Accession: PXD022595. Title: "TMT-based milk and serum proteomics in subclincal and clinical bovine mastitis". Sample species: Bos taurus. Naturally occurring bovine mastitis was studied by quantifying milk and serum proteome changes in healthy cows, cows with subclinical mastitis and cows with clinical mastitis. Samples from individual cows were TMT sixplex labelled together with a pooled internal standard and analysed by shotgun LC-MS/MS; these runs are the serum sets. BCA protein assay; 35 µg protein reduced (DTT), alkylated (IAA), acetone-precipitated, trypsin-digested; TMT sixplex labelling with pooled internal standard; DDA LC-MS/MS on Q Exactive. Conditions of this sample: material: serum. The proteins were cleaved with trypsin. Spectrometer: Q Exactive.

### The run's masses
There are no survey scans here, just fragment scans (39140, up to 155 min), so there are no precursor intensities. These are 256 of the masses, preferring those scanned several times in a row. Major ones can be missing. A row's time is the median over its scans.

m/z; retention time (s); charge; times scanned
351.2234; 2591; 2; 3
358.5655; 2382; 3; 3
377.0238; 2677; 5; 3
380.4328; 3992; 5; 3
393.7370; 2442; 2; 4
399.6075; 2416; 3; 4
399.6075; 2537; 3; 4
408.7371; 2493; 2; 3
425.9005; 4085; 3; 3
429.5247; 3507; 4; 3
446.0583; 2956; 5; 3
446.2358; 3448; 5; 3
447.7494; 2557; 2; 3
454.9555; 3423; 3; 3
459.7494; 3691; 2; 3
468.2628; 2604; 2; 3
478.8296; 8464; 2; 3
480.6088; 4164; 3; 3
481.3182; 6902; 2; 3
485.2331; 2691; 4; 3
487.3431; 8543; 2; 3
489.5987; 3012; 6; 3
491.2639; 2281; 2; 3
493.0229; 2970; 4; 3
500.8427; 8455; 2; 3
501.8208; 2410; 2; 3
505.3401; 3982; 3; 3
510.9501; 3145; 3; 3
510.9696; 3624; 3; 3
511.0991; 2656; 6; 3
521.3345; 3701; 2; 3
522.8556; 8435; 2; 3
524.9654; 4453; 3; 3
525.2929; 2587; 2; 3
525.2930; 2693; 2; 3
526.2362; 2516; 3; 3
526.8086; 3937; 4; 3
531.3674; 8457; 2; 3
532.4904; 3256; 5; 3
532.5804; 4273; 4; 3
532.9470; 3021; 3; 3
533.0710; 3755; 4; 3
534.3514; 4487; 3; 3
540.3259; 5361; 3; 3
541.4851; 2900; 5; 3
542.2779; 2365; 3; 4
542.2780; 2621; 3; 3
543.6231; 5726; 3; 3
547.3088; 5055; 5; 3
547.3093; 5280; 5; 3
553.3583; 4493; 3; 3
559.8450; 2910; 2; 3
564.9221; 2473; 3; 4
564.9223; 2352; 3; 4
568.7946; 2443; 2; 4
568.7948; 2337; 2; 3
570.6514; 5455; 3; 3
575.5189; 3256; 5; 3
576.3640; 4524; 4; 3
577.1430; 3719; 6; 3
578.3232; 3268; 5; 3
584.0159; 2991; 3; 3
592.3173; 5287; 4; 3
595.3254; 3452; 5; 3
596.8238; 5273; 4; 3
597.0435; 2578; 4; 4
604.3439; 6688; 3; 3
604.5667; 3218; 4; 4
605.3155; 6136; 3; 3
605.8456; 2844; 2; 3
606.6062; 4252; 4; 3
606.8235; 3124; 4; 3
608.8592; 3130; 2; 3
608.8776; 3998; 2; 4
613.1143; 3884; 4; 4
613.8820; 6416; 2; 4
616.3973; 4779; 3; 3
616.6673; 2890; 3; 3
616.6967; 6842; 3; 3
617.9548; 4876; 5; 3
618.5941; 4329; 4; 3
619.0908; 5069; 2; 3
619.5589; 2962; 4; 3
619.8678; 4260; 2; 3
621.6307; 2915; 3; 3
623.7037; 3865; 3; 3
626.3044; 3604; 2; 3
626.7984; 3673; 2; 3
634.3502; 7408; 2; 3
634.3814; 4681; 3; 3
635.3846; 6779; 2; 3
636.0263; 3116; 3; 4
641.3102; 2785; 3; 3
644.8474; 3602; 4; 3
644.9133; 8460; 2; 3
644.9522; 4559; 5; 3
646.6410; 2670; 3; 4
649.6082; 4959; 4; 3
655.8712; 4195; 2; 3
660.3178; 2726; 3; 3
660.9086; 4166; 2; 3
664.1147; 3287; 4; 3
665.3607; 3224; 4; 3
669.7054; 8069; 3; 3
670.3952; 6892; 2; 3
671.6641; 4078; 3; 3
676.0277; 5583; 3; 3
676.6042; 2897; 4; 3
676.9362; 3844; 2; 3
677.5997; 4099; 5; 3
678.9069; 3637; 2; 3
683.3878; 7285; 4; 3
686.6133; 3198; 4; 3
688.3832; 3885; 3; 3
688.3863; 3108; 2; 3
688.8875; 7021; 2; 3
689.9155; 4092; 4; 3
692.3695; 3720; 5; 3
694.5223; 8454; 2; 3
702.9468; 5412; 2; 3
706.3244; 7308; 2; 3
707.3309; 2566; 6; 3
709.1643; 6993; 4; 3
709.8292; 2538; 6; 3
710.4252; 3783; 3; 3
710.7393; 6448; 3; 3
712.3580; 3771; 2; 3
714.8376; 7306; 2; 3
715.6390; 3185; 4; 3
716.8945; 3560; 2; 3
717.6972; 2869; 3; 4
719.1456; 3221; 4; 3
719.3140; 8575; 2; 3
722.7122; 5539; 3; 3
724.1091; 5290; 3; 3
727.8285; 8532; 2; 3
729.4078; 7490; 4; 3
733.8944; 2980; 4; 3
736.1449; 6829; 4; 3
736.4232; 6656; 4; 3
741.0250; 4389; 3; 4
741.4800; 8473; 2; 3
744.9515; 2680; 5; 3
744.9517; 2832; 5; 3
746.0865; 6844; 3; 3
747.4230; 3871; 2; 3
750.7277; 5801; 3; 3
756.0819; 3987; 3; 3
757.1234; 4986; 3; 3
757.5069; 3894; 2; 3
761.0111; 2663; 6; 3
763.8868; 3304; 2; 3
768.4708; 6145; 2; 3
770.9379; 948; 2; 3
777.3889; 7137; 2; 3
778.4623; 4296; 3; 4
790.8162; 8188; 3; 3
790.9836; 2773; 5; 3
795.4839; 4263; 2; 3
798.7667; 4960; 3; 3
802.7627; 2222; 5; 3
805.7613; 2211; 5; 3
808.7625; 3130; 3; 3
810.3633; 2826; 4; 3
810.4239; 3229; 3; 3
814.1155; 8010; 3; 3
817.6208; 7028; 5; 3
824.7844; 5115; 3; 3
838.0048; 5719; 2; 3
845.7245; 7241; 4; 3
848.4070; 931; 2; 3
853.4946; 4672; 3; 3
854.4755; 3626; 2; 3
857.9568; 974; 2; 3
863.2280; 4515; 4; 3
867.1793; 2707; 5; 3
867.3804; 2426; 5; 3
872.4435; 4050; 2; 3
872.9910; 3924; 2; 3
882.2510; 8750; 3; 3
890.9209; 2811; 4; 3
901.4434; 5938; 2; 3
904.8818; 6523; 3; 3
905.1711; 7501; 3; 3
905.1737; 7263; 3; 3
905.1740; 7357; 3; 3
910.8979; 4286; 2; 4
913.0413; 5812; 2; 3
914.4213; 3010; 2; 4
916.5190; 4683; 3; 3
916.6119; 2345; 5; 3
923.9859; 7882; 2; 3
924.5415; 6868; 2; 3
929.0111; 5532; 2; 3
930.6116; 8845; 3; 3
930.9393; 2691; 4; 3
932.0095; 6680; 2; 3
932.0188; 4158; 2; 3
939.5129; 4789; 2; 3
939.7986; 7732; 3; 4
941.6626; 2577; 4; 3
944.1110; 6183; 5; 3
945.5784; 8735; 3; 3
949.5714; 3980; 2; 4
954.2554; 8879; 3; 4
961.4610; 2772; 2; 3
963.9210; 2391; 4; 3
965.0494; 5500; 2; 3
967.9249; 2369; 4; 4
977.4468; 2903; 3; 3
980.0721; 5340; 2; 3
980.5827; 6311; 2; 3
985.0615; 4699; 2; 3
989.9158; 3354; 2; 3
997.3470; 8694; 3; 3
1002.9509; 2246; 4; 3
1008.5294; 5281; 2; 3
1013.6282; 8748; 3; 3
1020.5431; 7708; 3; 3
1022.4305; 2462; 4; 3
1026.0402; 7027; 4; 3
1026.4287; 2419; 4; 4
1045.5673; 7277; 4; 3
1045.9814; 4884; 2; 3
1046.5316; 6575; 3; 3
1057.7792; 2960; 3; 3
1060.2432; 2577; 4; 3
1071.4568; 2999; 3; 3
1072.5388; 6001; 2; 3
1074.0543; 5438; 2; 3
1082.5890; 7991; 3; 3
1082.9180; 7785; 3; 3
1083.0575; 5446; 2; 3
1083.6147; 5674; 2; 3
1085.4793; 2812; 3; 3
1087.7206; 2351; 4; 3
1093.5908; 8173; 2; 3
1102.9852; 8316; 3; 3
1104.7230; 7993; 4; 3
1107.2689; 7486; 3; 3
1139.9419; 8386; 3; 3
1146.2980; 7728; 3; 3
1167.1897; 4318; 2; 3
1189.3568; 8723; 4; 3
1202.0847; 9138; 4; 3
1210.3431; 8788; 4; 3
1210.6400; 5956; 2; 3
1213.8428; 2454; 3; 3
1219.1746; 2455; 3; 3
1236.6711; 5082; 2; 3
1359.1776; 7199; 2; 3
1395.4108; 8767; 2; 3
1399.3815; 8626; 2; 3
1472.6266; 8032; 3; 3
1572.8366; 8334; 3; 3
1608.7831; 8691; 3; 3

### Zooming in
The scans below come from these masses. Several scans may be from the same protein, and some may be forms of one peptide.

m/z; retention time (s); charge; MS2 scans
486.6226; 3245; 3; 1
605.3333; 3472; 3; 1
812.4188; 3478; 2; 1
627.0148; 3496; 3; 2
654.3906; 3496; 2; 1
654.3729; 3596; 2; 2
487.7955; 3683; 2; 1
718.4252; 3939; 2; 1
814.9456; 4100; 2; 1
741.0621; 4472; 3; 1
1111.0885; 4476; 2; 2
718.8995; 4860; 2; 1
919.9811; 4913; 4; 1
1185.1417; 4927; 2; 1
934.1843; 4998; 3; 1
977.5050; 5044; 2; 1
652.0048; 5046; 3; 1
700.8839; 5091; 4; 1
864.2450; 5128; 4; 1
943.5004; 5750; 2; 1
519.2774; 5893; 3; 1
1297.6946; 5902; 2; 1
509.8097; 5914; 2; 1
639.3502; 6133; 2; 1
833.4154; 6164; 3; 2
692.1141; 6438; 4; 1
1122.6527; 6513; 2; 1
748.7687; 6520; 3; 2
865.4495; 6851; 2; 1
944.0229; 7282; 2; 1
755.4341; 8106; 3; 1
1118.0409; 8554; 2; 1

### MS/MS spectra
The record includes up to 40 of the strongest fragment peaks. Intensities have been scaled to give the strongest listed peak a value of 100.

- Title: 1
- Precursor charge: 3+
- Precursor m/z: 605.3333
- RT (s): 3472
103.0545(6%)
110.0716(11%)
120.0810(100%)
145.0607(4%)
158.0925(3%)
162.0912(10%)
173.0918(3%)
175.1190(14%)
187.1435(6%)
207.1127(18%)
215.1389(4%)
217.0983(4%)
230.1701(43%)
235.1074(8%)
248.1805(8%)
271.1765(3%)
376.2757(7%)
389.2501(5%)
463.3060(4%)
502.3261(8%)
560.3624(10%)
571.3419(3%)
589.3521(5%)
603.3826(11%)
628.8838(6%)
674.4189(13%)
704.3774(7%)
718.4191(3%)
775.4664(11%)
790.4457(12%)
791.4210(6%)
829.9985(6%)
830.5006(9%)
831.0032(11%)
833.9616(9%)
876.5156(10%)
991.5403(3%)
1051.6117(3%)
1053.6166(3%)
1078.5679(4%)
Interpreted peaks: 120.0810 = imm F; 145.0607 = int. SG; 158.0925 = y1-NH3; 173.0918 = int. TA; 175.1190 = y1; 187.1435 = int. TL-CO; 207.1127 = a2; 215.1389 = int. TL; 217.0983 = b2-H2O; 230.1701 = intact tag; 235.1074 = b2; 271.1765 = y2-NH3; 389.2501 = y3; 589.3521 = int. SGSK[+229.1629]; 603.3826 = y5; 674.4189 = y6; 718.4191 = y11++; 775.4664 = y7; 790.4457 = y13++; 833.9616 = y14++; 876.5156 = y8; 991.5403 = y9; 1078.5679 = y10
Best hit: FSGSK[+229.1629]SDTTATLTIR
How sure: 99%
Source protein: Ig-like domain-containing protein (A0ABI0P7L9)

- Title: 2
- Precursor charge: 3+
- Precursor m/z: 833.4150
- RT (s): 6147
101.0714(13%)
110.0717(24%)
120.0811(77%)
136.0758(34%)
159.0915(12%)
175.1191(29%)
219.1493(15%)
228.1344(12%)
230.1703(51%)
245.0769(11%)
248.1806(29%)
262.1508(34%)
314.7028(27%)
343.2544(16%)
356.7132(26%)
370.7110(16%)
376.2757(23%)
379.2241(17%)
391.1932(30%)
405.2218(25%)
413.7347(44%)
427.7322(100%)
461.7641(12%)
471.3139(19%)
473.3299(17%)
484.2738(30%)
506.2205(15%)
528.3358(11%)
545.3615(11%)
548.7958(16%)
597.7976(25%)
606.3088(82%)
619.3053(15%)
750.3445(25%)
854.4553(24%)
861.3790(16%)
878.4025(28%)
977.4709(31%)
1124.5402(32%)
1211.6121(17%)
Interpreted peaks: 101.0714 = imm Q; 120.0811 = imm F; 175.1191 = y1; 230.1703 = intact tag; 262.1508 = y2; 343.2544 = b1; 391.1932 = y3; 471.3139 = b2; 506.2205 = y4; 528.3358 = b3; 619.3053 = y5; 750.3445 = y6; 854.4553 = b6-CH4SO; 861.3790 = y7-NH3; 878.4025 = y7; 977.4709 = y8; 1124.5402 = y9; 1211.6121 = b9-CH4SO
Best hit: [+229.1629]-LQGM[+15.9949]ENLEDVFVQMLDESR
How sure: 90%
Source protein: Complement factor B (CFB, P81187)

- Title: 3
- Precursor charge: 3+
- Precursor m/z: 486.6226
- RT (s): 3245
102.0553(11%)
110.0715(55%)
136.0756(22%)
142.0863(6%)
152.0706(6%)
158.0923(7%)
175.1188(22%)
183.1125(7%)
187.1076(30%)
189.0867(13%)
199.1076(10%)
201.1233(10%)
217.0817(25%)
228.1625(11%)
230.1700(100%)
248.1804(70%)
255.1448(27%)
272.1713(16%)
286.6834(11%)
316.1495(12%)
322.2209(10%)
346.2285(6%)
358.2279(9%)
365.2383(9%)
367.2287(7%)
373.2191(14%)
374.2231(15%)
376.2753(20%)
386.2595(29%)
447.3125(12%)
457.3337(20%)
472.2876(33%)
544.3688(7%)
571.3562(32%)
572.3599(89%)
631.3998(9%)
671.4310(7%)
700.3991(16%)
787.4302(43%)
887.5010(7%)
Interpreted peaks: 102.0553 = imm E; 158.0923 = y1-NH3; 175.1188 = y1; 183.1125 = int. VT-H2O; 187.1076 = int. VS; 189.0867 = int. SE-CO; 199.1076 = int. TP; 201.1233 = int. VT; 217.0817 = int. SE; 230.1700 = intact tag; 255.1448 = y2-NH3; 272.1713 = y2; 286.6834 = b3++; 316.1495 = int. VSE; 373.2191 = y3; 457.3337 = b2; 472.2876 = y4; 544.3688 = a3; 571.3562 = y5; 572.3599 = b3; 671.4310 = b4; 700.3991 = y6; 787.4302 = y7; 887.5010 = b6
Best hit: VK[+229.1629]DVSEVVTPR
How sure: 99%
Source protein: Complement factor B (CFB, P81187)

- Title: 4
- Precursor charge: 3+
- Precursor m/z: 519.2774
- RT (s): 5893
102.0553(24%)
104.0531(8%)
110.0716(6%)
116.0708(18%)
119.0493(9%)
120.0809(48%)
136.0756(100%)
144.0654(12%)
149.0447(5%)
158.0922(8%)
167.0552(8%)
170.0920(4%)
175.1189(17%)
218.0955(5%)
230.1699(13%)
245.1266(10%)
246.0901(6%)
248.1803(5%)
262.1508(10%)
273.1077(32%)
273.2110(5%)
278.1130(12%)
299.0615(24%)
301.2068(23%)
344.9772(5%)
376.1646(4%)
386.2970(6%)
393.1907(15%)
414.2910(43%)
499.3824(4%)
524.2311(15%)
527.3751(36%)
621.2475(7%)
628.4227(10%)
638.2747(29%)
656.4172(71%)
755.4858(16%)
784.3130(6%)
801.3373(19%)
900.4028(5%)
Interpreted peaks: 102.0553 = imm E; 104.0531 = imm M; 136.0756 = imm Y; 158.0922 = y1-NH3; 175.1189 = y1; 218.0955 = int. NM-CO; 230.1699 = intact tag; 245.1266 = y2-NH3; 246.0901 = int. NM; 262.1508 = y2; 273.2110 = a1; 278.1130 = int. YN; 301.2068 = b1; 376.1646 = y3-NH3; 386.2970 = a2; 393.1907 = y3; 414.2910 = b2; 499.3824 = a3; 524.2311 = y4; 527.3751 = b3; 621.2475 = y5-NH3; 628.4227 = a4; 638.2747 = y5; 656.4172 = b4; 755.4858 = b5; 784.3130 = y6-NH3; 801.3373 = y6; 900.4028 = y7
Best hit: [+229.1629]-ALLEVYNMMSR
How sure: 99%
Source protein: Complement factor B (CFB, P81187)

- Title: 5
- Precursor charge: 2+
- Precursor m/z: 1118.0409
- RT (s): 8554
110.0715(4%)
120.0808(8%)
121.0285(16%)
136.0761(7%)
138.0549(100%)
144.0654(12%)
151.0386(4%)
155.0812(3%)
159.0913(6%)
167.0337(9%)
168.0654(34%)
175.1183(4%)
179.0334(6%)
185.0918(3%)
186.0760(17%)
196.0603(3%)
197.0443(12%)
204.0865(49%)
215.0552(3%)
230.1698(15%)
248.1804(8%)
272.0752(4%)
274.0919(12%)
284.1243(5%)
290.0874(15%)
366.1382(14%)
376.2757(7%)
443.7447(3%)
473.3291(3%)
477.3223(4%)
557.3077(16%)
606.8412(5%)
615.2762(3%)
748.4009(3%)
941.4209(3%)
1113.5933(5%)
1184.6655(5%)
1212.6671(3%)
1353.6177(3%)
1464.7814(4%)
Interpreted peaks: no ion series assigned
Best hit: unknown

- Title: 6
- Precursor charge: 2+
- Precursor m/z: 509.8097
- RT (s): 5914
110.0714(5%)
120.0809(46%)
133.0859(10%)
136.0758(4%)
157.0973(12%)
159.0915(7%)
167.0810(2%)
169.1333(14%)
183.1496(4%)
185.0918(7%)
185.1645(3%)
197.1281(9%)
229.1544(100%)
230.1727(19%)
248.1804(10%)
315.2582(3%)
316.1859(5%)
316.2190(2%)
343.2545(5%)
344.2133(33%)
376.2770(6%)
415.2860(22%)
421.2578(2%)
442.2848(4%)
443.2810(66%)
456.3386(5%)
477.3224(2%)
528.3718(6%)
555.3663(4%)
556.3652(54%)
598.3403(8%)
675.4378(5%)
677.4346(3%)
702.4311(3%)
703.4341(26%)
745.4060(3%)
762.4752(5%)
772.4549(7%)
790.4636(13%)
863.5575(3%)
Interpreted peaks: 120.0809 = imm F; 157.0973 = int. SP-CO; 167.0810 = int. SP-H2O; 185.0918 = int. SP; 229.1544 = y2; 316.1859 = y3; 316.2190 = a1; 344.2133 = b1; 415.2860 = a2; 443.2810 = b2; 528.3718 = a3; 556.3652 = b3; 675.4378 = a4; 703.4341 = b4; 762.4752 = a5; 772.4549 = b5-H2O; 790.4636 = b5
Best hit: [+229.1629]-NVIFSPL
How sure: 95%
Source protein: Serpin A3-6 (SERPINA3-6, A2I7N2) (or a close relative)

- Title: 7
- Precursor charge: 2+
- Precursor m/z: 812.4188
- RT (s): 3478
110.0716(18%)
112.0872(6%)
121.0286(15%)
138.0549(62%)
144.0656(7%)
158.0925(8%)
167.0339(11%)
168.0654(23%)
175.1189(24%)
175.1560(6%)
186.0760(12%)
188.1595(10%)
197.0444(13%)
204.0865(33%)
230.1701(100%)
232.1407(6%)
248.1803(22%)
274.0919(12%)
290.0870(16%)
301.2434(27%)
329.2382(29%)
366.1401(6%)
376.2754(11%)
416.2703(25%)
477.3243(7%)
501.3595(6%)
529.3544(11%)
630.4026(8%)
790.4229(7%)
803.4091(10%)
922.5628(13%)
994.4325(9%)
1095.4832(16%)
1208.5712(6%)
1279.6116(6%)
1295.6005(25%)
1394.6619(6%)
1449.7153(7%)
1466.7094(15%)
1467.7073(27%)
Interpreted peaks: 112.0872 = imm R-NH3; 158.0925 = y1-NH3; 175.1189 = y1; 230.1701 = intact tag; 232.1407 = y2; 301.2434 = a1; 329.2382 = b1; 416.2703 = b2; 501.3595 = a3; 529.3544 = b3; 630.4026 = b4; 803.4091 = precursor-H2O++; 994.4325 = y10; 1095.4832 = y11; 1208.5712 = y12; 1279.6116 = b11; 1295.6005 = y13; 1449.7153 = b13
Best hit: [+229.1629]-VSITC[+57.0215]SGSSGNIGR
How sure: 99%
Source protein: Ig lamda chain variable region (A0A6B9SDW4)

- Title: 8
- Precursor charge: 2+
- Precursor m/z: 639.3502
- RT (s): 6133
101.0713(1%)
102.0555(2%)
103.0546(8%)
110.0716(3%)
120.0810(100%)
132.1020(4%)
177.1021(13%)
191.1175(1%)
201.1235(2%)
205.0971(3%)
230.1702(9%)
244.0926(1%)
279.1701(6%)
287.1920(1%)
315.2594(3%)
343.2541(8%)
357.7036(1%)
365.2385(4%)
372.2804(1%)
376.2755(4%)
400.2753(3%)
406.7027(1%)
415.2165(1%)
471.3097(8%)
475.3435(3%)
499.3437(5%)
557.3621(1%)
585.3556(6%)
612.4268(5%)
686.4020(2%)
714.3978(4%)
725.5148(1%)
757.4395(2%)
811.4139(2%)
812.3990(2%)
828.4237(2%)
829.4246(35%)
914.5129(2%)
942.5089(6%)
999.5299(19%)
Interpreted peaks: 101.0713 = imm Q; 102.0555 = imm E; 120.0810 = imm F; 132.1020 = y1; 177.1021 = int. GF-CO; 205.0971 = int. GF; 230.1702 = intact tag; 244.0926 = int. NE; 279.1701 = y2; 315.2594 = a1; 343.2541 = b1; 471.3097 = b2; 557.3621 = a3; 585.3556 = b3; 686.4020 = a4; 714.3978 = b4; 811.4139 = b5-H2O; 812.3990 = b5-NH3; 829.4246 = b5; 914.5129 = a6; 942.5089 = b6; 999.5299 = b7
Best hit: [+229.1629]-LQNEDLGFL
How sure: 99%
Source protein: Complement factor B (CFB, P81187)

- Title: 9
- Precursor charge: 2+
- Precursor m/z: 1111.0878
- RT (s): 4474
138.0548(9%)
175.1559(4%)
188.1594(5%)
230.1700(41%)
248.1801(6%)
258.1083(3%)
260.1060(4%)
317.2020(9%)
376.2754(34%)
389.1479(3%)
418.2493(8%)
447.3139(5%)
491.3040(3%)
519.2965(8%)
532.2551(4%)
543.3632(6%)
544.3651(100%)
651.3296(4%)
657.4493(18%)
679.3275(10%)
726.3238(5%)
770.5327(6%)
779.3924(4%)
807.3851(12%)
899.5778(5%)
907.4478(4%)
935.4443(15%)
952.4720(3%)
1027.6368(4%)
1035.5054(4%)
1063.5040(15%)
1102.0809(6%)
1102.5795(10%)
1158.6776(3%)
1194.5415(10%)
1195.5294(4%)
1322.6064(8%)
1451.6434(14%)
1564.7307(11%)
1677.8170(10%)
Interpreted peaks: 230.1700 = intact tag; 258.1083 = int. QE; 260.1060 = int. QM; 317.2020 = b1; 376.2754 = y1; 389.1479 = int. MQE; 418.2493 = b2; 447.3139 = y2; 491.3040 = a3; 519.2965 = b3; 544.3651 = y3; 651.3296 = a4; 657.4493 = y4; 679.3275 = b4; 770.5327 = y5; 779.3924 = a5; 807.3851 = b5; 899.5778 = y6; 907.4478 = a6; 935.4443 = b6; 1027.6368 = y7; 1035.5054 = a7; 1063.5040 = b7; 1102.0809 = precursor-H2O++; 1102.5795 = precursor-NH3++; 1158.6776 = y8; 1194.5415 = b8; 1322.6064 = b9; 1451.6434 = b10; 1564.7307 = b11; 1677.8170 = b12
Best hit: [+229.1629]-STTC[+57.0215]QQQMQELLPAK[+229.1629]
How sure: 99%
Source protein: Complement factor B (CFB, P81187)

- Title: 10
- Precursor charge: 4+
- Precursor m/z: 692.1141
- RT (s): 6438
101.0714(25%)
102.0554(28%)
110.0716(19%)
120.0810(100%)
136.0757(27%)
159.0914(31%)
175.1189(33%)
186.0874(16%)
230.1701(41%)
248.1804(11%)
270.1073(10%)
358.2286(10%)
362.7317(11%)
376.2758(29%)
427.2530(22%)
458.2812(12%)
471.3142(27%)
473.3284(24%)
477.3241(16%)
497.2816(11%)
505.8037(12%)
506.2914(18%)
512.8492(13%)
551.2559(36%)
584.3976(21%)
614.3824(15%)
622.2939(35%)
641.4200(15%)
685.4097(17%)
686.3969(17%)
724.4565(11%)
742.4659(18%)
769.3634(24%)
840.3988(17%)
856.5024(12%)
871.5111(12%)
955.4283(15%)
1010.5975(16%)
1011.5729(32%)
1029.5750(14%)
Interpreted peaks: 101.0714 = imm Q; 102.0554 = imm E; 120.0810 = imm F; 175.1189 = y1; 186.0874 = int. GQ; 230.1701 = intact tag; 358.2286 = b2; 471.3142 = b3; 551.2559 = y5; 584.3976 = b4; 622.2939 = y6; 641.4200 = b5; 724.4565 = b6-H2O; 742.4659 = b6; 769.3634 = y7; 840.3988 = y8; 871.5111 = b7; 955.4283 = y9; 1011.5729 = b9-H2O; 1029.5750 = b9
Best hit: [+229.1629]-GAILGTEASIILGQEQDAFAGGFDR
How sure: 99%
Source protein: Pentraxin family member (CRP, C4T8B4)

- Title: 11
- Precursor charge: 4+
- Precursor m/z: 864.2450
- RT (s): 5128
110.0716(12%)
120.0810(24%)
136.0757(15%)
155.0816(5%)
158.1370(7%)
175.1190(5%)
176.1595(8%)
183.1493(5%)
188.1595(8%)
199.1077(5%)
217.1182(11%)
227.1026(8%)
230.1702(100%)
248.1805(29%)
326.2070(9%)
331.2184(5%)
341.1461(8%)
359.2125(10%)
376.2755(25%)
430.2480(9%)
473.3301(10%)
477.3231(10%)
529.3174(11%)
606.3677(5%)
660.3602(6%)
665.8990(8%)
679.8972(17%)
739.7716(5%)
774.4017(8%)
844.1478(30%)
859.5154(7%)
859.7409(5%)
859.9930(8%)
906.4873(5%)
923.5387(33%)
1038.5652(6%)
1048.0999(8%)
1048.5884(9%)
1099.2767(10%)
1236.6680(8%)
Interpreted peaks: 120.0810 = imm F; 155.0816 = int. PG; 199.1077 = int. PT; 230.1702 = intact tag; 331.2184 = a1; 359.2125 = b1; 376.2755 = y1; 430.2480 = b2; 477.3231 = y2; 529.3174 = b3; 606.3677 = y3; 660.3602 = b4; 679.8972 = b8++; 739.7716 = b14+++; 774.4017 = b5; 844.1478 = b17+++; 859.7409 = precursor-NH3++++; 859.9930 = precursor-NH3++++ M+1; 923.5387 = y6; 1038.5652 = y7; 1048.0999 = y15++; 1236.6680 = y9
Best hit: [+229.1629]-EAVMNINK[+229.1629]PGSLFK[+229.1629]PTN[+0.9840]GFLETK[+229.1629] picked at isotope +1
How sure: 90%
Source protein: Vitamin K-dependent protein S (PROS1, P07224)

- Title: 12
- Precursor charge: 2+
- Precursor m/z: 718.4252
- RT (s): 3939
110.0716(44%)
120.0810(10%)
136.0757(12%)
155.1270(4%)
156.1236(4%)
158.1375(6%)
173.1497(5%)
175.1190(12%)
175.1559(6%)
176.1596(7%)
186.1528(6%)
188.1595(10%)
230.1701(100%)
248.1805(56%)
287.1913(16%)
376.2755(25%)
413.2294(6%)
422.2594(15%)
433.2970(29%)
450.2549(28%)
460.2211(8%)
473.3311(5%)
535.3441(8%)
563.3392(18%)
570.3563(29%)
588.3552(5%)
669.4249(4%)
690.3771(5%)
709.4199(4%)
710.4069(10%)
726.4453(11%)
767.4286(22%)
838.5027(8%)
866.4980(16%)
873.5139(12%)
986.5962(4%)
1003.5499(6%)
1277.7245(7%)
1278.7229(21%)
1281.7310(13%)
Interpreted peaks: 110.0716 = imm H; 120.0810 = imm F; 136.0757 = imm Y; 230.1701 = intact tag; 287.1913 = b1; 376.2755 = y1; 422.2594 = a2; 433.2970 = y2; 450.2549 = b2; 535.3441 = a3; 563.3392 = b3; 570.3563 = y3; 669.4249 = y4; 709.4199 = precursor-H2O++; 710.4069 = b4; 726.4453 = y5; 767.4286 = b5; 838.5027 = a6; 866.4980 = b6; 873.5139 = y6; 986.5962 = y7; 1003.5499 = b7
Best hit: [+229.1629]-GYIFGVHGK[+229.1629]
How sure: 99%
Source protein: Pentraxin family member (CRP, C4T8B4)

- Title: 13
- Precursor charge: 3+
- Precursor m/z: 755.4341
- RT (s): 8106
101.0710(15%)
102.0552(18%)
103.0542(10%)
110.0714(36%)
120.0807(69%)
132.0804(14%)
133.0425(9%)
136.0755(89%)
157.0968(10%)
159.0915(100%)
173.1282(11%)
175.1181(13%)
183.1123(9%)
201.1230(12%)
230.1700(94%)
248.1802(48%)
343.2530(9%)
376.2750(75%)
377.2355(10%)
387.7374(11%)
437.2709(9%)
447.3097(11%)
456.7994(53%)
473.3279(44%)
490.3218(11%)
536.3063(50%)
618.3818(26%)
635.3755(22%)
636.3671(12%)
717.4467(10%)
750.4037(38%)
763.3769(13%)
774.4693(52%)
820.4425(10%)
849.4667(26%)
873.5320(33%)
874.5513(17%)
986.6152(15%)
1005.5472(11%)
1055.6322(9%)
Interpreted peaks: 101.0710 = imm Q; 120.0807 = imm F; 133.0425 = imm C(cam); 157.0968 = int. VG; 159.0915 = imm W; 173.1282 = int. IS-CO; 183.1123 = int. IS-H2O; 201.1230 = int. IS; 230.1700 = intact tag; 376.2750 = y1; 377.2355 = b1; 490.3218 = b2; 536.3063 = y2; 618.3818 = b3; 635.3755 = y3; 717.4467 = b4; 750.4037 = y4; 774.4693 = b5; 849.4667 = y5; 873.5320 = b6; 986.6152 = b7; 1005.5472 = y7; 1055.6322 = b8-H2O
Best hit: [+229.1629]-FIQVGVISWGVVDVC[+57.0215]K[+229.1629]
How sure: 99%
Source protein: Complement factor B (CFB, P81187)

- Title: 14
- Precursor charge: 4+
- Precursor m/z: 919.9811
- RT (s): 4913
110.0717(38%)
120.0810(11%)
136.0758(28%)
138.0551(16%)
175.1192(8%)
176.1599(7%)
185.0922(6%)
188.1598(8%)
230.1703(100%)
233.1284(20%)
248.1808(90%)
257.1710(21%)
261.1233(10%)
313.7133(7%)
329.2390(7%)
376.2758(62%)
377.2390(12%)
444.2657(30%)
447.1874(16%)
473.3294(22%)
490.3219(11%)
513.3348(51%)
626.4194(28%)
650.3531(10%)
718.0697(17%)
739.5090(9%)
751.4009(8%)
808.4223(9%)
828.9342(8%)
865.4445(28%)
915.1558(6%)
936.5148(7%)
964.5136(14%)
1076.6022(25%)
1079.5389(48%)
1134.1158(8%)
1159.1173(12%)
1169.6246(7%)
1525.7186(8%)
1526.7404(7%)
Interpreted peaks: 110.0717 = imm H; 120.0810 = imm F; 136.0758 = imm Y; 230.1703 = intact tag; 233.1284 = int. PY-CO; 257.1710 = y2++; 261.1233 = int. PY; 313.7133 = y3++; 376.2758 = y1; 377.2390 = b1; 447.1874 = int. DPYA; 490.3219 = b2; 513.3348 = y2; 626.4194 = y3; 650.3531 = b3; 718.0697 = y16+++; 739.5090 = y4; 751.4009 = b4; 808.4223 = b5; 865.4445 = b6; 936.5148 = a7; 964.5136 = b7; 1076.6022 = y16++; 1079.5389 = b8; 1134.1158 = y17++; 1169.6246 = y18++; 1525.7186 = b12
Best hit: [+229.1629]-FLC[+57.0215]TGGVDPYADPNTC[+57.0215]K[+229.1629]GDSGGPLIIHK[+229.1629]
How sure: 99%
Source protein: Complement factor B (CFB, P81187)

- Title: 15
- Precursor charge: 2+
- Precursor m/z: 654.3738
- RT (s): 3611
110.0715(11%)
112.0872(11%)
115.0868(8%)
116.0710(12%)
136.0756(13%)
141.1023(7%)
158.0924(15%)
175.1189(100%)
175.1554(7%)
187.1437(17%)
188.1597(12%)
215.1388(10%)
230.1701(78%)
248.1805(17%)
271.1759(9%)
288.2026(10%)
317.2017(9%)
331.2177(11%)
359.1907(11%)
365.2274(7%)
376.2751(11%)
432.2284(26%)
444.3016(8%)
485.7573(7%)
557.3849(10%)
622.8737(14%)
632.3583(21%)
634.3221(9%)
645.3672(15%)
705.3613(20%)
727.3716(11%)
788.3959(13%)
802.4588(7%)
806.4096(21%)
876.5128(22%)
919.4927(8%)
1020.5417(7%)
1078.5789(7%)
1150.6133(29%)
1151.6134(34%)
Interpreted peaks: 112.0872 = imm R-NH3; 158.0924 = y1-NH3; 175.1189 = y1; 187.1437 = int. TL-CO; 215.1388 = int. TL; 230.1701 = intact tag; 271.1759 = y2-NH3; 288.2026 = y2; 317.2017 = b1; 432.2284 = b2; 634.3221 = b4; 645.3672 = precursor-H2O++; 705.3613 = b5; 788.3959 = b6-H2O; 806.4096 = b6; 876.5128 = y8; 919.4927 = b7; 1020.5417 = b8
Best hit: [+229.1629]-SDTTATLTIR
How sure: 99%
Source protein: Ig-like domain-containing protein (A0ABI0P7L9)

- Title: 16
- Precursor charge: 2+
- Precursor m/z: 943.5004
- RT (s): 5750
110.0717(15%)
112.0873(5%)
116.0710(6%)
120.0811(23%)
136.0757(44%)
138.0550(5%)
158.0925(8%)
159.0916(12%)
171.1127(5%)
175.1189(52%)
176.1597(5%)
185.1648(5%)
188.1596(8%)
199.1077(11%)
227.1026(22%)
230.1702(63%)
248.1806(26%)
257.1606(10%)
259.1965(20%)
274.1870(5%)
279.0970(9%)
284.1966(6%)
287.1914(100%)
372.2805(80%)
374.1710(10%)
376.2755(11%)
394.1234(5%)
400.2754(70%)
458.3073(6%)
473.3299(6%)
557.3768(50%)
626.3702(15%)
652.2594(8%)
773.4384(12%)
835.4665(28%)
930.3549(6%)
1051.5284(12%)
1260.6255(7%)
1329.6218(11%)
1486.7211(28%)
Interpreted peaks: 112.0873 = imm R-NH3; 120.0811 = imm F; 136.0757 = imm Y; 158.0925 = y1-NH3; 171.1127 = int. VA; 175.1189 = y1; 199.1077 = int. PE-CO; 227.1026 = int. PE; 230.1702 = intact tag; 257.1606 = y2-NH3; 259.1965 = a1; 274.1870 = y2; 279.0970 = int. YD; 284.1966 = int. VAL; 287.1914 = b1; 372.2805 = a2; 374.1710 = int. PEF; 394.1234 = int. DYD; 400.2754 = b2; 458.3073 = y4; 557.3768 = y5; 626.3702 = b4; 652.2594 = int. PEFYD; 773.4384 = b5; 835.4665 = y7; 1051.5284 = b7; 1260.6255 = y10; 1329.6218 = b9; 1486.7211 = y12
Best hit: [+229.1629]-GIPEFYDYDVALVR
How sure: 99%
Source protein: Complement factor B (CFB, P81187)

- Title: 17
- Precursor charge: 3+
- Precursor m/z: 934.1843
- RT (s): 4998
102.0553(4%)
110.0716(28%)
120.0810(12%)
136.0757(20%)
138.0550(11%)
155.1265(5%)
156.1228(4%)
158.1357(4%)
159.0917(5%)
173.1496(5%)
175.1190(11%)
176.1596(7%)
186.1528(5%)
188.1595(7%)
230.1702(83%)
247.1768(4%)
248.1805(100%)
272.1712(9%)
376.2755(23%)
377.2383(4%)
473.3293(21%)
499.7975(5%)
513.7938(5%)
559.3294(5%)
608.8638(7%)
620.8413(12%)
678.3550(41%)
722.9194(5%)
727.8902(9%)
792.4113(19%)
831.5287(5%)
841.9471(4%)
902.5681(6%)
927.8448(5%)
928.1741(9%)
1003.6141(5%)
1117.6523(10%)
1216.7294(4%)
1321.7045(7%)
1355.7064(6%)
Interpreted peaks: 102.0553 = imm E; 110.0716 = imm H; 120.0810 = imm F; 175.1190 = y1; 230.1702 = intact tag; 559.3294 = y10++; 608.8638 = y11++; 727.8902 = b10++; 792.4113 = b11++; 841.9471 = b12++; 927.8448 = precursor-H2O+++; 928.1741 = precursor-NH3+++; 1117.6523 = y10
Best hit: [+229.1629]-HRLQDEVFLSEVSSLDISIARR picked at isotope +1
How sure: 30%
Source protein: THAP domain containing 9 (THAP9, F1MY07), if the peptide is right

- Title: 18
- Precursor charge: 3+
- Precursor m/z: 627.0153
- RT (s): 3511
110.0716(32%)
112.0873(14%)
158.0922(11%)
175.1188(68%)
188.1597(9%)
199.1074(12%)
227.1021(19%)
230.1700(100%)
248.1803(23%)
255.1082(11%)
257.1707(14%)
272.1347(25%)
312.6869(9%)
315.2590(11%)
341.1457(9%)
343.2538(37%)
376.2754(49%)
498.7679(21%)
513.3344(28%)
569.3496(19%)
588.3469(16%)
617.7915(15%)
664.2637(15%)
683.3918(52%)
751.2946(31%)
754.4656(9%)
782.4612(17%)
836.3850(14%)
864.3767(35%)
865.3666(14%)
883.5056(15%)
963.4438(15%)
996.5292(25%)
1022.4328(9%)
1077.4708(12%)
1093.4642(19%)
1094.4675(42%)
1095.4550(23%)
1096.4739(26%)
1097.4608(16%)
Interpreted peaks: 110.0716 = imm H; 230.1700 = intact tag; 257.1707 = y2++; 312.6869 = y3-NH3++; 315.2590 = a1; 341.1457 = int. PEN; 343.2538 = b1; 376.2754 = y1; 498.7679 = y6++; 513.3344 = y2; 569.3496 = b3; 683.3918 = b4; 754.4656 = a5; 782.4612 = b5; 883.5056 = b6; 996.5292 = y6
Best hit: [+229.1629]-LPENVTPEEQHK[+229.1629]
How sure: 99%
Source protein: Serpin A3-6 (SERPINA3-6, A2I7N2) (or a close relative)

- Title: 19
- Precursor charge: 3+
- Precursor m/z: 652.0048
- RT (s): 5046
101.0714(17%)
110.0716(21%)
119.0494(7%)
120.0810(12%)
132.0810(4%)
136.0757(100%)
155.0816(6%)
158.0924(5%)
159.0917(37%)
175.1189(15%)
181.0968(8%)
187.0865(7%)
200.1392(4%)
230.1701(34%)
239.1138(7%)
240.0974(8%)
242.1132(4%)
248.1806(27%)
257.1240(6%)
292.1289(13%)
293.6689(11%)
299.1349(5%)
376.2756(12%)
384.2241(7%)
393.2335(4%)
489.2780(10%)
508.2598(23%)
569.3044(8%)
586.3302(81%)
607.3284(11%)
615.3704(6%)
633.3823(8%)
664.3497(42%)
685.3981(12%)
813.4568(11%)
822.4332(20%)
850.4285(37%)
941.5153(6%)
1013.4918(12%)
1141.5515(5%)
Interpreted peaks: 101.0714 = imm Q; 136.0757 = imm Y; 155.0816 = int. PG; 158.0924 = y1-NH3; 159.0917 = imm W; 175.1189 = y1; 230.1701 = intact tag; 242.1132 = int. PGS; 257.1240 = int. QQ; 292.1289 = int. YQ; 293.6689 = y6++; 299.1349 = int. PGSG; 393.2335 = b1; 489.2780 = y5; 569.3044 = y6-NH3; 586.3302 = y6; 664.3497 = b4; 685.3981 = y7; 813.4568 = y8; 822.4332 = a5; 850.4285 = b5; 941.5153 = y9; 1013.4918 = b6; 1141.5515 = b7
Best hit: [+229.1629]-YGVDWYQQVPGSGLR
How sure: 99%
Source protein: Ig lamda chain variable region (A0A6B9SDW4)

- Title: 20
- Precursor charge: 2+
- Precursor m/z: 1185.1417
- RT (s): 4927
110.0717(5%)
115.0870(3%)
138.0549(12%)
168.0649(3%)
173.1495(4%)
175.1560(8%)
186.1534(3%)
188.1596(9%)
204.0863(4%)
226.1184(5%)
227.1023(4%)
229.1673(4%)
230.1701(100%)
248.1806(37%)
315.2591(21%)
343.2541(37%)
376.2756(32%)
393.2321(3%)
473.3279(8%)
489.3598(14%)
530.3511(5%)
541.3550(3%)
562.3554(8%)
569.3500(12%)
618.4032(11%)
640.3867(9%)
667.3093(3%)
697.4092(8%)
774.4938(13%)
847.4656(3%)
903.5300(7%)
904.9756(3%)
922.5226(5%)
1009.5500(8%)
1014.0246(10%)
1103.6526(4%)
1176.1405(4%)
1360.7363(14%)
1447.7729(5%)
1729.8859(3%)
Interpreted peaks: 226.1184 = int. PQ; 227.1023 = int. PE; 230.1701 = intact tag; 315.2591 = a1; 343.2541 = b1; 376.2756 = y1; 489.3598 = y2; 541.3550 = a3; 569.3500 = b3; 618.4032 = y3; 640.3867 = b4; 697.4092 = b5; 774.4938 = y5; 903.5300 = y6; 922.5226 = b7; 1009.5500 = b8; 1014.0246 = y17++; 1103.6526 = y8; 1176.1405 = precursor-H2O++; 1360.7363 = y10; 1447.7729 = y11; 1729.8859 = y14
Best hit: [+229.1629]-LPEAGPQSPC[+57.0215]SLEGVEIK[+229.1629]
How sure: 99%
Source protein: Complement factor B (CFB, P81187)

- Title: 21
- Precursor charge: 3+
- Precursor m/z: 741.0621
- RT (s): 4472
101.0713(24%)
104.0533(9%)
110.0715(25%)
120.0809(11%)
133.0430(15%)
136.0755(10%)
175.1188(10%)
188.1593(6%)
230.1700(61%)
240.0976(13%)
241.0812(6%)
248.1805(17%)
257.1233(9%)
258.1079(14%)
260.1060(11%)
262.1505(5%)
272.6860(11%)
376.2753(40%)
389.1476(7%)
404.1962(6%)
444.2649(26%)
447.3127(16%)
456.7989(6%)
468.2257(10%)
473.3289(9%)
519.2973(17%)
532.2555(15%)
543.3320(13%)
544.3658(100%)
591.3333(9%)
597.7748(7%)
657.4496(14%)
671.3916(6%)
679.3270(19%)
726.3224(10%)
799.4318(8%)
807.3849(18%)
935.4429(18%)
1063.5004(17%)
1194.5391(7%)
Same neutral mass as scan 9, in a different charge state and at about the same time. Shared peaks include that scan's b5, b6, b7, b8, y1, y2, y3 and y4.
Interpreted peaks: 101.0713 = imm Q; 104.0533 = imm M; 133.0430 = imm C(cam); 230.1700 = intact tag; 240.0976 = int. QE-H2O; 257.1233 = int. QQ; 258.1079 = int. QE; 260.1060 = int. QM; 272.6860 = y3++; 376.2753 = y1; 389.1476 = int. MQE; 447.3127 = y2; 519.2973 = b3; 544.3658 = y3; 657.4496 = y4; 679.3270 = b4; 807.3849 = b5; 935.4429 = b6; 1063.5004 = b7; 1194.5391 = b8
Best hit: [+229.1629]-STTC[+57.0215]QQQMQELLPAK[+229.1629]
How sure: 99%
Source protein: Complement factor B (CFB, P81187)

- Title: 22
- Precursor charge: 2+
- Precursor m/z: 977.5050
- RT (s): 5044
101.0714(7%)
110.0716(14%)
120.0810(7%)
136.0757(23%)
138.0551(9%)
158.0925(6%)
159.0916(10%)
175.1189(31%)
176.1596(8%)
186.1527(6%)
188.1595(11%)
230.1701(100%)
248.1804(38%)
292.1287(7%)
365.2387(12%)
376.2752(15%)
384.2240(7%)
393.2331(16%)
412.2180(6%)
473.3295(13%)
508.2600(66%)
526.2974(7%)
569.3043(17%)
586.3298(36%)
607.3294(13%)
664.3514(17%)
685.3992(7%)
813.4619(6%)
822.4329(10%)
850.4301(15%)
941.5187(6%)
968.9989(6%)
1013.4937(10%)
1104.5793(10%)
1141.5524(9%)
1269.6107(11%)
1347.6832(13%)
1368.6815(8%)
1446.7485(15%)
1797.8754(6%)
Same neutral mass as scan 19, in a different charge state and at about the same time. Shared peaks include scan 19's b5, b6, b7, y1, y6, y7, y8 and y9.
Interpreted peaks: 101.0714 = imm Q; 136.0757 = imm Y; 158.0925 = y1-NH3; 159.0916 = imm W; 175.1189 = y1; 230.1701 = intact tag; 292.1287 = int. YQ; 365.2387 = a1; 393.2331 = b1; 412.2180 = int. PGSGL; 569.3043 = y6-NH3; 586.3298 = y6; 664.3514 = b4; 685.3992 = y7; 813.4619 = y8; 822.4329 = a5; 850.4301 = b5; 941.5187 = y9; 968.9989 = precursor-NH3++; 1013.4937 = b6; 1104.5793 = y10; 1141.5524 = b7; 1269.6107 = b8; 1368.6815 = b9
Best hit: [+229.1629]-YGVDWYQQVPGSGLR
How sure: 99%
Source protein: Ig lamda chain variable region (A0A6B9SDW4)

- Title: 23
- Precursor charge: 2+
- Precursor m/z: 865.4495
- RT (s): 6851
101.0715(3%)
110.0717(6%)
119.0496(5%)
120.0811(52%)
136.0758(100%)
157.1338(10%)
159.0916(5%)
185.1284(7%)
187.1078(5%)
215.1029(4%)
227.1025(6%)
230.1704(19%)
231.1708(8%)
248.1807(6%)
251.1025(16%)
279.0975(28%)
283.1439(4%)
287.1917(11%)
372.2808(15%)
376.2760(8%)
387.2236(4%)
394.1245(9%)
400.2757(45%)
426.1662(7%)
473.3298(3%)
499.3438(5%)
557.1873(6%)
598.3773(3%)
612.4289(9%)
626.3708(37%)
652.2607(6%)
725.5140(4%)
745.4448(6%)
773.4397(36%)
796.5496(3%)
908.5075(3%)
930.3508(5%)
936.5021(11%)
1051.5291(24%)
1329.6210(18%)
Compared with scan 16, this peptide measures about 156.10 Da lighter. Recurring here: that scan's b1, b2, b4, b5, b7 and b9.
Interpreted peaks: 120.0811 = imm F; 136.0758 = imm Y; 157.1338 = int. AL-CO; 185.1284 = int. AL; 187.1078 = int. DV-CO; 215.1029 = int. DV; 227.1025 = int. PE; 230.1704 = intact tag; 231.1708 = y2; 251.1025 = int. YD-CO; 279.0975 = int. YD; 287.1917 = b1; 372.2808 = a2; 394.1245 = int. DYD; 400.2757 = b2; 426.1662 = int. FYD; 557.1873 = int. YDYD; 598.3773 = a4; 626.3708 = b4; 652.2607 = int. PEFYD; 745.4448 = a5; 773.4397 = b5; 908.5075 = a6; 936.5021 = b6; 1051.5291 = b7; 1329.6210 = b9
Best hit: [+229.1629]-GIPEFYDYDVALV
How sure: 99%
Source protein: Complement factor B (CFB, P81187)

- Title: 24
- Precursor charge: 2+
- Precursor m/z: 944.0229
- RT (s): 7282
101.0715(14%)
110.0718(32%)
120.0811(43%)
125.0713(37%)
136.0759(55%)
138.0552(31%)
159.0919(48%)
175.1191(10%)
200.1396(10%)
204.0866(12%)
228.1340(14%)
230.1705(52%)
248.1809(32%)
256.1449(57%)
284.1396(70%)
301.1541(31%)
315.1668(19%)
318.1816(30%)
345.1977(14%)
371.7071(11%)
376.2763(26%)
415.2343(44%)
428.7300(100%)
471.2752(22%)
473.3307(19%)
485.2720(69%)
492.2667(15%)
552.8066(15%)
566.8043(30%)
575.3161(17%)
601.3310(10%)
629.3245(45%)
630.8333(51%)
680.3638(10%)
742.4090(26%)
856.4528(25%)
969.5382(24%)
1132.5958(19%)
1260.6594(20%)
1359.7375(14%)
Interpreted peaks: 101.0715 = imm Q; 110.0718 = imm H; 120.0811 = imm F; 136.0759 = imm Y; 159.0919 = imm W; 200.1396 = int. IN-CO; 228.1340 = int. IN; 230.1705 = intact tag; 256.1449 = int. PW-CO; 284.1396 = int. PW; 318.1816 = y2; 345.1977 = b1; 415.2343 = y3; 485.2720 = b6++; 492.2667 = b2; 566.8043 = b7++; 601.3310 = a3; 629.3245 = b3; 630.8333 = b8++; 680.3638 = b9++; 742.4090 = b4; 856.4528 = b5; 969.5382 = b6; 1132.5958 = b7; 1260.6594 = b8; 1359.7375 = b9
Best hit: [+229.1629]-DFHINLYQVLPWL
How sure: 99%
Source protein: Complement factor B (CFB, P81187)

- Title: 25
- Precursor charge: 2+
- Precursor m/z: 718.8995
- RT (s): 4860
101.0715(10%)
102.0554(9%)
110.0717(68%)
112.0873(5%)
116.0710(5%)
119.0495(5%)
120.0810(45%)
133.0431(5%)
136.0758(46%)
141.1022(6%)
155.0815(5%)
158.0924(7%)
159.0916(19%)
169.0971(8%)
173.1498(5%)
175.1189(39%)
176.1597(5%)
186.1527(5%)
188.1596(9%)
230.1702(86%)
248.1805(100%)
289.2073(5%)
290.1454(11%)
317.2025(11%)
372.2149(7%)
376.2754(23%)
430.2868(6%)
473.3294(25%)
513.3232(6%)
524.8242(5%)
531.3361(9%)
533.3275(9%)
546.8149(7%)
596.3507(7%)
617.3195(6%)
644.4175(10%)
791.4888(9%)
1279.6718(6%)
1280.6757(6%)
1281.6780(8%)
Interpreted peaks: 101.0715 = imm Q; 102.0554 = imm E; 112.0873 = imm R-NH3; 120.0810 = imm F; 158.0924 = y1-NH3; 175.1189 = y1; 230.1702 = intact tag; 289.2073 = a1; 290.1454 = y2; 317.2025 = b1; 430.2868 = b2; 513.3232 = b3-H2O; 531.3361 = b3; 644.4175 = b4; 791.4888 = b5
Best hit: [+229.1629]-SITLFVQEDR
How sure: 99%
Source protein: Thrombospondin-1 (THBS1, Q28178)

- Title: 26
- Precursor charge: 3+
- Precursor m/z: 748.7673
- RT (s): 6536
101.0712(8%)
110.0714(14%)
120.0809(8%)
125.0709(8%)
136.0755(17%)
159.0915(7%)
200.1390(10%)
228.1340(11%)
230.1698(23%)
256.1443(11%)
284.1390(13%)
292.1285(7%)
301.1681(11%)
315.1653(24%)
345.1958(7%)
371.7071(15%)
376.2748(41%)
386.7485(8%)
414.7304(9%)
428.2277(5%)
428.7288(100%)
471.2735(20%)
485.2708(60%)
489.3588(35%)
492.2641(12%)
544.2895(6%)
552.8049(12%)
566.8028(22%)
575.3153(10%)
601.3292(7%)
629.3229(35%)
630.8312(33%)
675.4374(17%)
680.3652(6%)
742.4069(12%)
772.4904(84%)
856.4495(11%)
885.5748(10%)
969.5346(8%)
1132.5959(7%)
Relative to scan 24, the neutral mass is about 357.25 Da heavier. Recurring here: that scan's b4, b5, b6, b6++, b7, b7++, b8++ and b9++. Moved by the same mass: scan 24's y2 to 675.4374 (y3 here), y3 to 772.4904 (y4 here).
Interpreted peaks: 101.0712 = imm Q; 110.0714 = imm H; 120.0809 = imm F; 136.0755 = imm Y; 159.0915 = imm W; 200.1390 = int. IN-CO; 228.1340 = int. IN; 230.1698 = intact tag; 256.1443 = int. PW-CO; 284.1390 = int. PW; 292.1285 = int. YQ; 315.1653 = b3++; 345.1958 = b1; 371.7071 = b4++; 376.2748 = y1; 386.7485 = y4++; 428.7288 = b5++; 485.2708 = b6++; 489.3588 = y2; 492.2641 = b2; 566.8028 = b7++; 601.3292 = a3; 629.3229 = b3; 630.8312 = b8++; 675.4374 = y3; 680.3652 = b9++; 742.4069 = b4; 772.4904 = y4; 856.4495 = b5; 885.5748 = y5; 969.5346 = b6; 1132.5959 = b7
Best hit: [+229.1629]-DFHINLYQVLPWLK[+229.1629]
How sure: 99%
Source protein: Complement factor B (CFB, P81187)

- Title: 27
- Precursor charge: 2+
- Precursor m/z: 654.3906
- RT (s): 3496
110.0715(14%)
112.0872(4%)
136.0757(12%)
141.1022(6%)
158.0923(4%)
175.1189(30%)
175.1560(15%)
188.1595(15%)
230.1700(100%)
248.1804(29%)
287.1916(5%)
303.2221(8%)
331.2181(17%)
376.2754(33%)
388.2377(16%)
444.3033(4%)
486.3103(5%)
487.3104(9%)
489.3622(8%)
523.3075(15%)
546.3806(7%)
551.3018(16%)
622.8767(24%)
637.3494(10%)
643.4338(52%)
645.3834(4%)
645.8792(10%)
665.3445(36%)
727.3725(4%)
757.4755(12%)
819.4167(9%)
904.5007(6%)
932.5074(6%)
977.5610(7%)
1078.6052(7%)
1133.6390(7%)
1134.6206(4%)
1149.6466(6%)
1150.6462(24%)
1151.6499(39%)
Interpreted peaks: 136.0757 = imm Y; 230.1700 = intact tag; 303.2221 = a1; 331.2181 = b1; 376.2754 = y1; 388.2377 = b2; 489.3622 = y2; 523.3075 = a3; 546.3806 = y3; 551.3018 = b3; 637.3494 = a4; 643.4338 = y4; 645.3834 = precursor-H2O++; 645.8792 = precursor-NH3++; 665.3445 = b4; 757.4755 = y5; 819.4167 = b6; 932.5074 = b7; 977.5610 = y7
Best hit: [+229.1629]-TGYNPGLK[+229.1629]
How sure: 99%
Source protein: Ig heavy chain variable region (A0A6B9SCN1)

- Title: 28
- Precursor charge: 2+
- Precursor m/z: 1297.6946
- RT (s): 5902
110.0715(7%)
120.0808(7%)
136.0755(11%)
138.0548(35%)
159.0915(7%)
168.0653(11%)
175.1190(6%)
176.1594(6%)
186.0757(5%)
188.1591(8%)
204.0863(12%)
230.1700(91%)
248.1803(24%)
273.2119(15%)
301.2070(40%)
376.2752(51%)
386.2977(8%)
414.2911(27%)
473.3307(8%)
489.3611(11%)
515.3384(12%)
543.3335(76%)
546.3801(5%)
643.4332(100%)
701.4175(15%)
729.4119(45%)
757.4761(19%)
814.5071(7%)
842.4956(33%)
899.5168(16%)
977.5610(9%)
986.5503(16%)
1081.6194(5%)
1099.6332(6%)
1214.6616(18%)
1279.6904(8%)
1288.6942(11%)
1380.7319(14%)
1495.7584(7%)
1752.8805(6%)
Against scan 27, the neutral mass is about 1286.61 Da heavier. Shared peaks include that scan's y1, y2, y3, y4, y5 and y7.
Interpreted peaks: 136.0755 = imm Y; 159.0915 = imm W; 230.1700 = intact tag; 273.2119 = a1; 301.2070 = b1; 376.2752 = y1; 386.2977 = a2; 414.2911 = b2; 489.3611 = y2; 515.3384 = a3; 543.3335 = b3; 546.3801 = y3; 643.4332 = y4; 701.4175 = a4; 729.4119 = b4; 757.4761 = y5; 814.5071 = a5; 842.4956 = b5; 899.5168 = b6; 977.5610 = y7; 986.5503 = b7; 1081.6194 = b8-H2O; 1099.6332 = b8; 1214.6616 = b9; 1279.6904 = y11; 1288.6942 = precursor-H2O++; 1380.7319 = y12; 1495.7584 = y13; 1752.8805 = y16
Best hit: [+229.1629]-ALEWLGSIDTGGSTGYNPGLK[+229.1629]
How sure: 99%
Source protein: Ig heavy chain variable region (A0A6B9SCN1)

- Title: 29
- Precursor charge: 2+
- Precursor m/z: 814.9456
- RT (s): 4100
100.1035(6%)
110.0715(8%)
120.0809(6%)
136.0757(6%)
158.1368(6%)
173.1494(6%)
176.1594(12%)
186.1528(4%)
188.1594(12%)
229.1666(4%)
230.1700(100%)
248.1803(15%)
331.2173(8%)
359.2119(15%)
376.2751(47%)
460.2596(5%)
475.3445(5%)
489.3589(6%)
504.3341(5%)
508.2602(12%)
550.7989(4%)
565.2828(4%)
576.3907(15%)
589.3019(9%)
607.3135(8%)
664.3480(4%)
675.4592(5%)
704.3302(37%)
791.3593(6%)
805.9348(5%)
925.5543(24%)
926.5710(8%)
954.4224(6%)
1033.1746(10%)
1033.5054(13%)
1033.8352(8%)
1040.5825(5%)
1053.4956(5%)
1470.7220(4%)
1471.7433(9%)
Interpreted peaks: 136.0757 = imm Y; 230.1700 = intact tag; 331.2173 = a1; 359.2119 = b1; 376.2751 = y1; 460.2596 = b2; 489.3589 = y2; 576.3907 = y3; 589.3019 = b3; 675.4592 = y4; 704.3302 = b4; 791.3593 = b5; 805.9348 = precursor-H2O++; 925.5543 = y6; 954.4224 = b6; 1040.5825 = y7; 1053.4956 = b7
Best hit: [+229.1629]-ETEN[+0.9840]SYVSLK[+229.1629]
How sure: 99%
Source protein: Pentraxin family member (CRP, C4T8B4)

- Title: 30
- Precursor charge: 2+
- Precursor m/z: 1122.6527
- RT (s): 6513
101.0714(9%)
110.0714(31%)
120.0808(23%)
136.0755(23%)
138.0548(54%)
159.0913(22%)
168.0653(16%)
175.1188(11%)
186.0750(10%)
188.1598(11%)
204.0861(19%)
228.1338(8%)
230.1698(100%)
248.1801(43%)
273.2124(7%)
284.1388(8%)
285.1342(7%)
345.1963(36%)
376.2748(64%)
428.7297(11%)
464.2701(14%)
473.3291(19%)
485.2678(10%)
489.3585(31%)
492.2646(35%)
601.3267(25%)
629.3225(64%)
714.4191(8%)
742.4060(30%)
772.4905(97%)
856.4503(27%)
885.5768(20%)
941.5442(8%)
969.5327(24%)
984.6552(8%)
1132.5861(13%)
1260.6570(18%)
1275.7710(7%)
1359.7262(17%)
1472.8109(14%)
The same neutral mass as scan 26, at another charge and at about the same time. Shared peaks include scan 26's b3, b4, b5, b6, y1, y2, y4 and y5.
Interpreted peaks: 101.0714 = imm Q; 110.0714 = imm H; 120.0808 = imm F; 136.0755 = imm Y; 159.0913 = imm W; 228.1338 = int. IN; 230.1698 = intact tag; 284.1388 = int. PW; 285.1342 = int. FH; 345.1963 = b1; 376.2748 = y1; 464.2701 = a2; 489.3585 = y2; 492.2646 = b2; 601.3267 = a3; 629.3225 = b3; 742.4060 = b4; 772.4905 = y4; 856.4503 = b5; 885.5768 = y5; 941.5442 = a6; 969.5327 = b6; 1260.6570 = b8; 1275.7710 = y8; 1359.7262 = b9; 1472.8109 = b10
Best hit: [+229.1629]-DFHINLYQVLPWLK[+229.1629]
How sure: 99%
Source protein: Complement factor B (CFB, P81187)

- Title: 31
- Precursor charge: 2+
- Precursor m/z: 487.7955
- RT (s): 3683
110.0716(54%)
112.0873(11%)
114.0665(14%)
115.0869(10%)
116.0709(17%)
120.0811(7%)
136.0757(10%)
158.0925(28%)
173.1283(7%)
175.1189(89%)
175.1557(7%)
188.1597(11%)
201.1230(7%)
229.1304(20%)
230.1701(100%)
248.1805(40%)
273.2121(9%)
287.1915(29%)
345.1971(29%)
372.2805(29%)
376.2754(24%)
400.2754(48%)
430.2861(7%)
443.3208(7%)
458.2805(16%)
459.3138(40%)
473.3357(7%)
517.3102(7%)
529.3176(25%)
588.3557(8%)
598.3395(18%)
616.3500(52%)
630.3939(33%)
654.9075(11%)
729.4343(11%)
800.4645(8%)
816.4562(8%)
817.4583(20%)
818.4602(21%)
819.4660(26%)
Interpreted peaks: 112.0873 = imm R-NH3; 158.0925 = y1-NH3; 175.1189 = y1; 229.1304 = y2-NH3; 230.1701 = intact tag; 345.1971 = b1; 430.2861 = a2; 458.2805 = b2; 517.3102 = y5; 529.3176 = b3; 588.3557 = a4; 598.3395 = b4-H2O; 616.3500 = b4; 630.3939 = y6; 729.4343 = b5; 800.4645 = b6
Best hit: [+229.1629]-DLASIAR
How sure: 99%
Source protein: Thrombospondin-1 (THBS1, Q28178)

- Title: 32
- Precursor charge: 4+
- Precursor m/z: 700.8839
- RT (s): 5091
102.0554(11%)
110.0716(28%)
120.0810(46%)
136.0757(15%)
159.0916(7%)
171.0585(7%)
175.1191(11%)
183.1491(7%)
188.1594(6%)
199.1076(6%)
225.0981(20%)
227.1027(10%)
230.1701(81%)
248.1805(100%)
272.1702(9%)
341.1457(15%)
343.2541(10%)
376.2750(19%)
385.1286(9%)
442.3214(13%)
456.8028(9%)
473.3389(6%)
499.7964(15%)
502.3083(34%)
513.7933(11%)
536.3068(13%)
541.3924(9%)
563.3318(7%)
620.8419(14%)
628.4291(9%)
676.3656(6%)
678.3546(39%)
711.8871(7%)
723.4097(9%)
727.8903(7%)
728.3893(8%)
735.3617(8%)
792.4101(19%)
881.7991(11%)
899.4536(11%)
Interpreted peaks: no ion series assigned
Best hit: none found

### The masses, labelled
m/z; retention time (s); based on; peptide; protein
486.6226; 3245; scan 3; VK[+229.1629]DVSEVVTPR; CFB
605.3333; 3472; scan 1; FSGSK[+229.1629]SDTTATLTIR; Ig-like domain-containing protein (A0ABI0P7L9)
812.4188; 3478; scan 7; [+229.1629]-VSITC[+57.0215]SGSSGNIGR; Ig lamda chain variable region (A0A6B9SDW4)
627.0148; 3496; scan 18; [+229.1629]-LPENVTPEEQHK[+229.1629]; SERPINA3-6 (or a close relative)
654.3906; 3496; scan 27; [+229.1629]-TGYNPGLK[+229.1629]; Ig heavy chain variable region (A0A6B9SCN1)
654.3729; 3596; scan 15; [+229.1629]-SDTTATLTIR; Ig-like domain-containing protein (A0ABI0P7L9)
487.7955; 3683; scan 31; [+229.1629]-DLASIAR; THBS1
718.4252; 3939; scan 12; [+229.1629]-GYIFGVHGK[+229.1629]; CRP
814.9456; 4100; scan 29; [+229.1629]-ETEN[+0.9840]SYVSLK[+229.1629]; CRP
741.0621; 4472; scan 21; [+229.1629]-STTC[+57.0215]QQQMQELLPAK[+229.1629]; CFB
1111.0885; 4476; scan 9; [+229.1629]-STTC[+57.0215]QQQMQELLPAK[+229.1629]; CFB
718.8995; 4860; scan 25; [+229.1629]-SITLFVQEDR; THBS1
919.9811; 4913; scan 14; [+229.1629]-FLC[+57.0215]TGGVDPYADPNTC[+57.0215]K[+229.1629]GDSGGPLIIHK[+229.1629]; CFB
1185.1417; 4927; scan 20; [+229.1629]-LPEAGPQSPC[+57.0215]SLEGVEIK[+229.1629]; CFB
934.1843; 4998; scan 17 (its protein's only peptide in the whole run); [+229.1629]-HRLQDEVFLSEVSSLDISIARR picked at isotope +1 (only a guess); THAP9, if the peptide is right (rests on one peptide)
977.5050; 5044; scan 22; [+229.1629]-YGVDWYQQVPGSGLR; Ig lamda chain variable region (A0A6B9SDW4)
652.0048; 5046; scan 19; [+229.1629]-YGVDWYQQVPGSGLR; Ig lamda chain variable region (A0A6B9SDW4)
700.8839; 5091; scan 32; unknown; -
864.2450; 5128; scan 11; [+229.1629]-EAVMNINK[+229.1629]PGSLFK[+229.1629]PTN[+0.9840]GFLETK[+229.1629] picked at isotope +1; PROS1
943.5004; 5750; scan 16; [+229.1629]-GIPEFYDYDVALVR; CFB
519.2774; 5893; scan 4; [+229.1629]-ALLEVYNMMSR; CFB
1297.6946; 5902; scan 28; [+229.1629]-ALEWLGSIDTGGSTGYNPGLK[+229.1629]; Ig heavy chain variable region (A0A6B9SCN1)
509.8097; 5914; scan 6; [+229.1629]-NVIFSPL; SERPINA3-6 (or a close relative)
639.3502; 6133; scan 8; [+229.1629]-LQNEDLGFL; CFB
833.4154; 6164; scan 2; [+229.1629]-LQGM[+15.9949]ENLEDVFVQMLDESR; CFB
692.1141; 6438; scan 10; [+229.1629]-GAILGTEASIILGQEQDAFAGGFDR; CRP
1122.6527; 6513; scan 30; [+229.1629]-DFHINLYQVLPWLK[+229.1629]; CFB
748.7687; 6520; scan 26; [+229.1629]-DFHINLYQVLPWLK[+229.1629]; CFB
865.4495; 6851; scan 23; [+229.1629]-GIPEFYDYDVALV; CFB
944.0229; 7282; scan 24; [+229.1629]-DFHINLYQVLPWL; CFB
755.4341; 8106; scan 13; [+229.1629]-FIQVGVISWGVVDVC[+57.0215]K[+229.1629]; CFB
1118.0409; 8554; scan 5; unknown; -

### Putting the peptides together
- Scans 1 and 15: 2 peptides of Ig-like domain-containing protein (A0ABI0P7L9). These scans cover residues 61-75 of its 108 residues.
- Scans 2, 3, 4, 8, 9, 13, 14, 16, 20, 21, 23, 24, 26 and 30: 12 peptides of Complement factor B (CFB, P81187). These scans cover residues 28-45, 358-368, 455-473, 568-581, 612-626, 669-707, 711-726, 737-750 and 753-761 of its 761 residues.
- Scans 6 and 18: 2 peptides of Serpin A3-6 (SERPINA3-6, A2I7N2). These scans cover residues 26-37 and 69-75 of its 414 residues. Each could also come from a close relative.
- Scans 7, 19 and 22: 2 peptides of Ig lamda chain variable region (A0A6B9SDW4). These scans cover residues 20-48 of its 113 residues.
- Scans 10, 12 and 29: 3 peptides of Pentraxin family member (CRP, C4T8B4). These scans cover residues 33-42, 91-99 and 143-167 of its 224 residues.
- Scans 25 and 31: 2 peptides of Thrombospondin-1 (THBS1, Q28178). These scans cover residues 155-164 and 190-196 of its 1170 residues.
- Scans 27 and 28: 2 peptides of Ig heavy chain variable region (A0A6B9SCN1). These scans cover residues 44-64 of its 156 residues.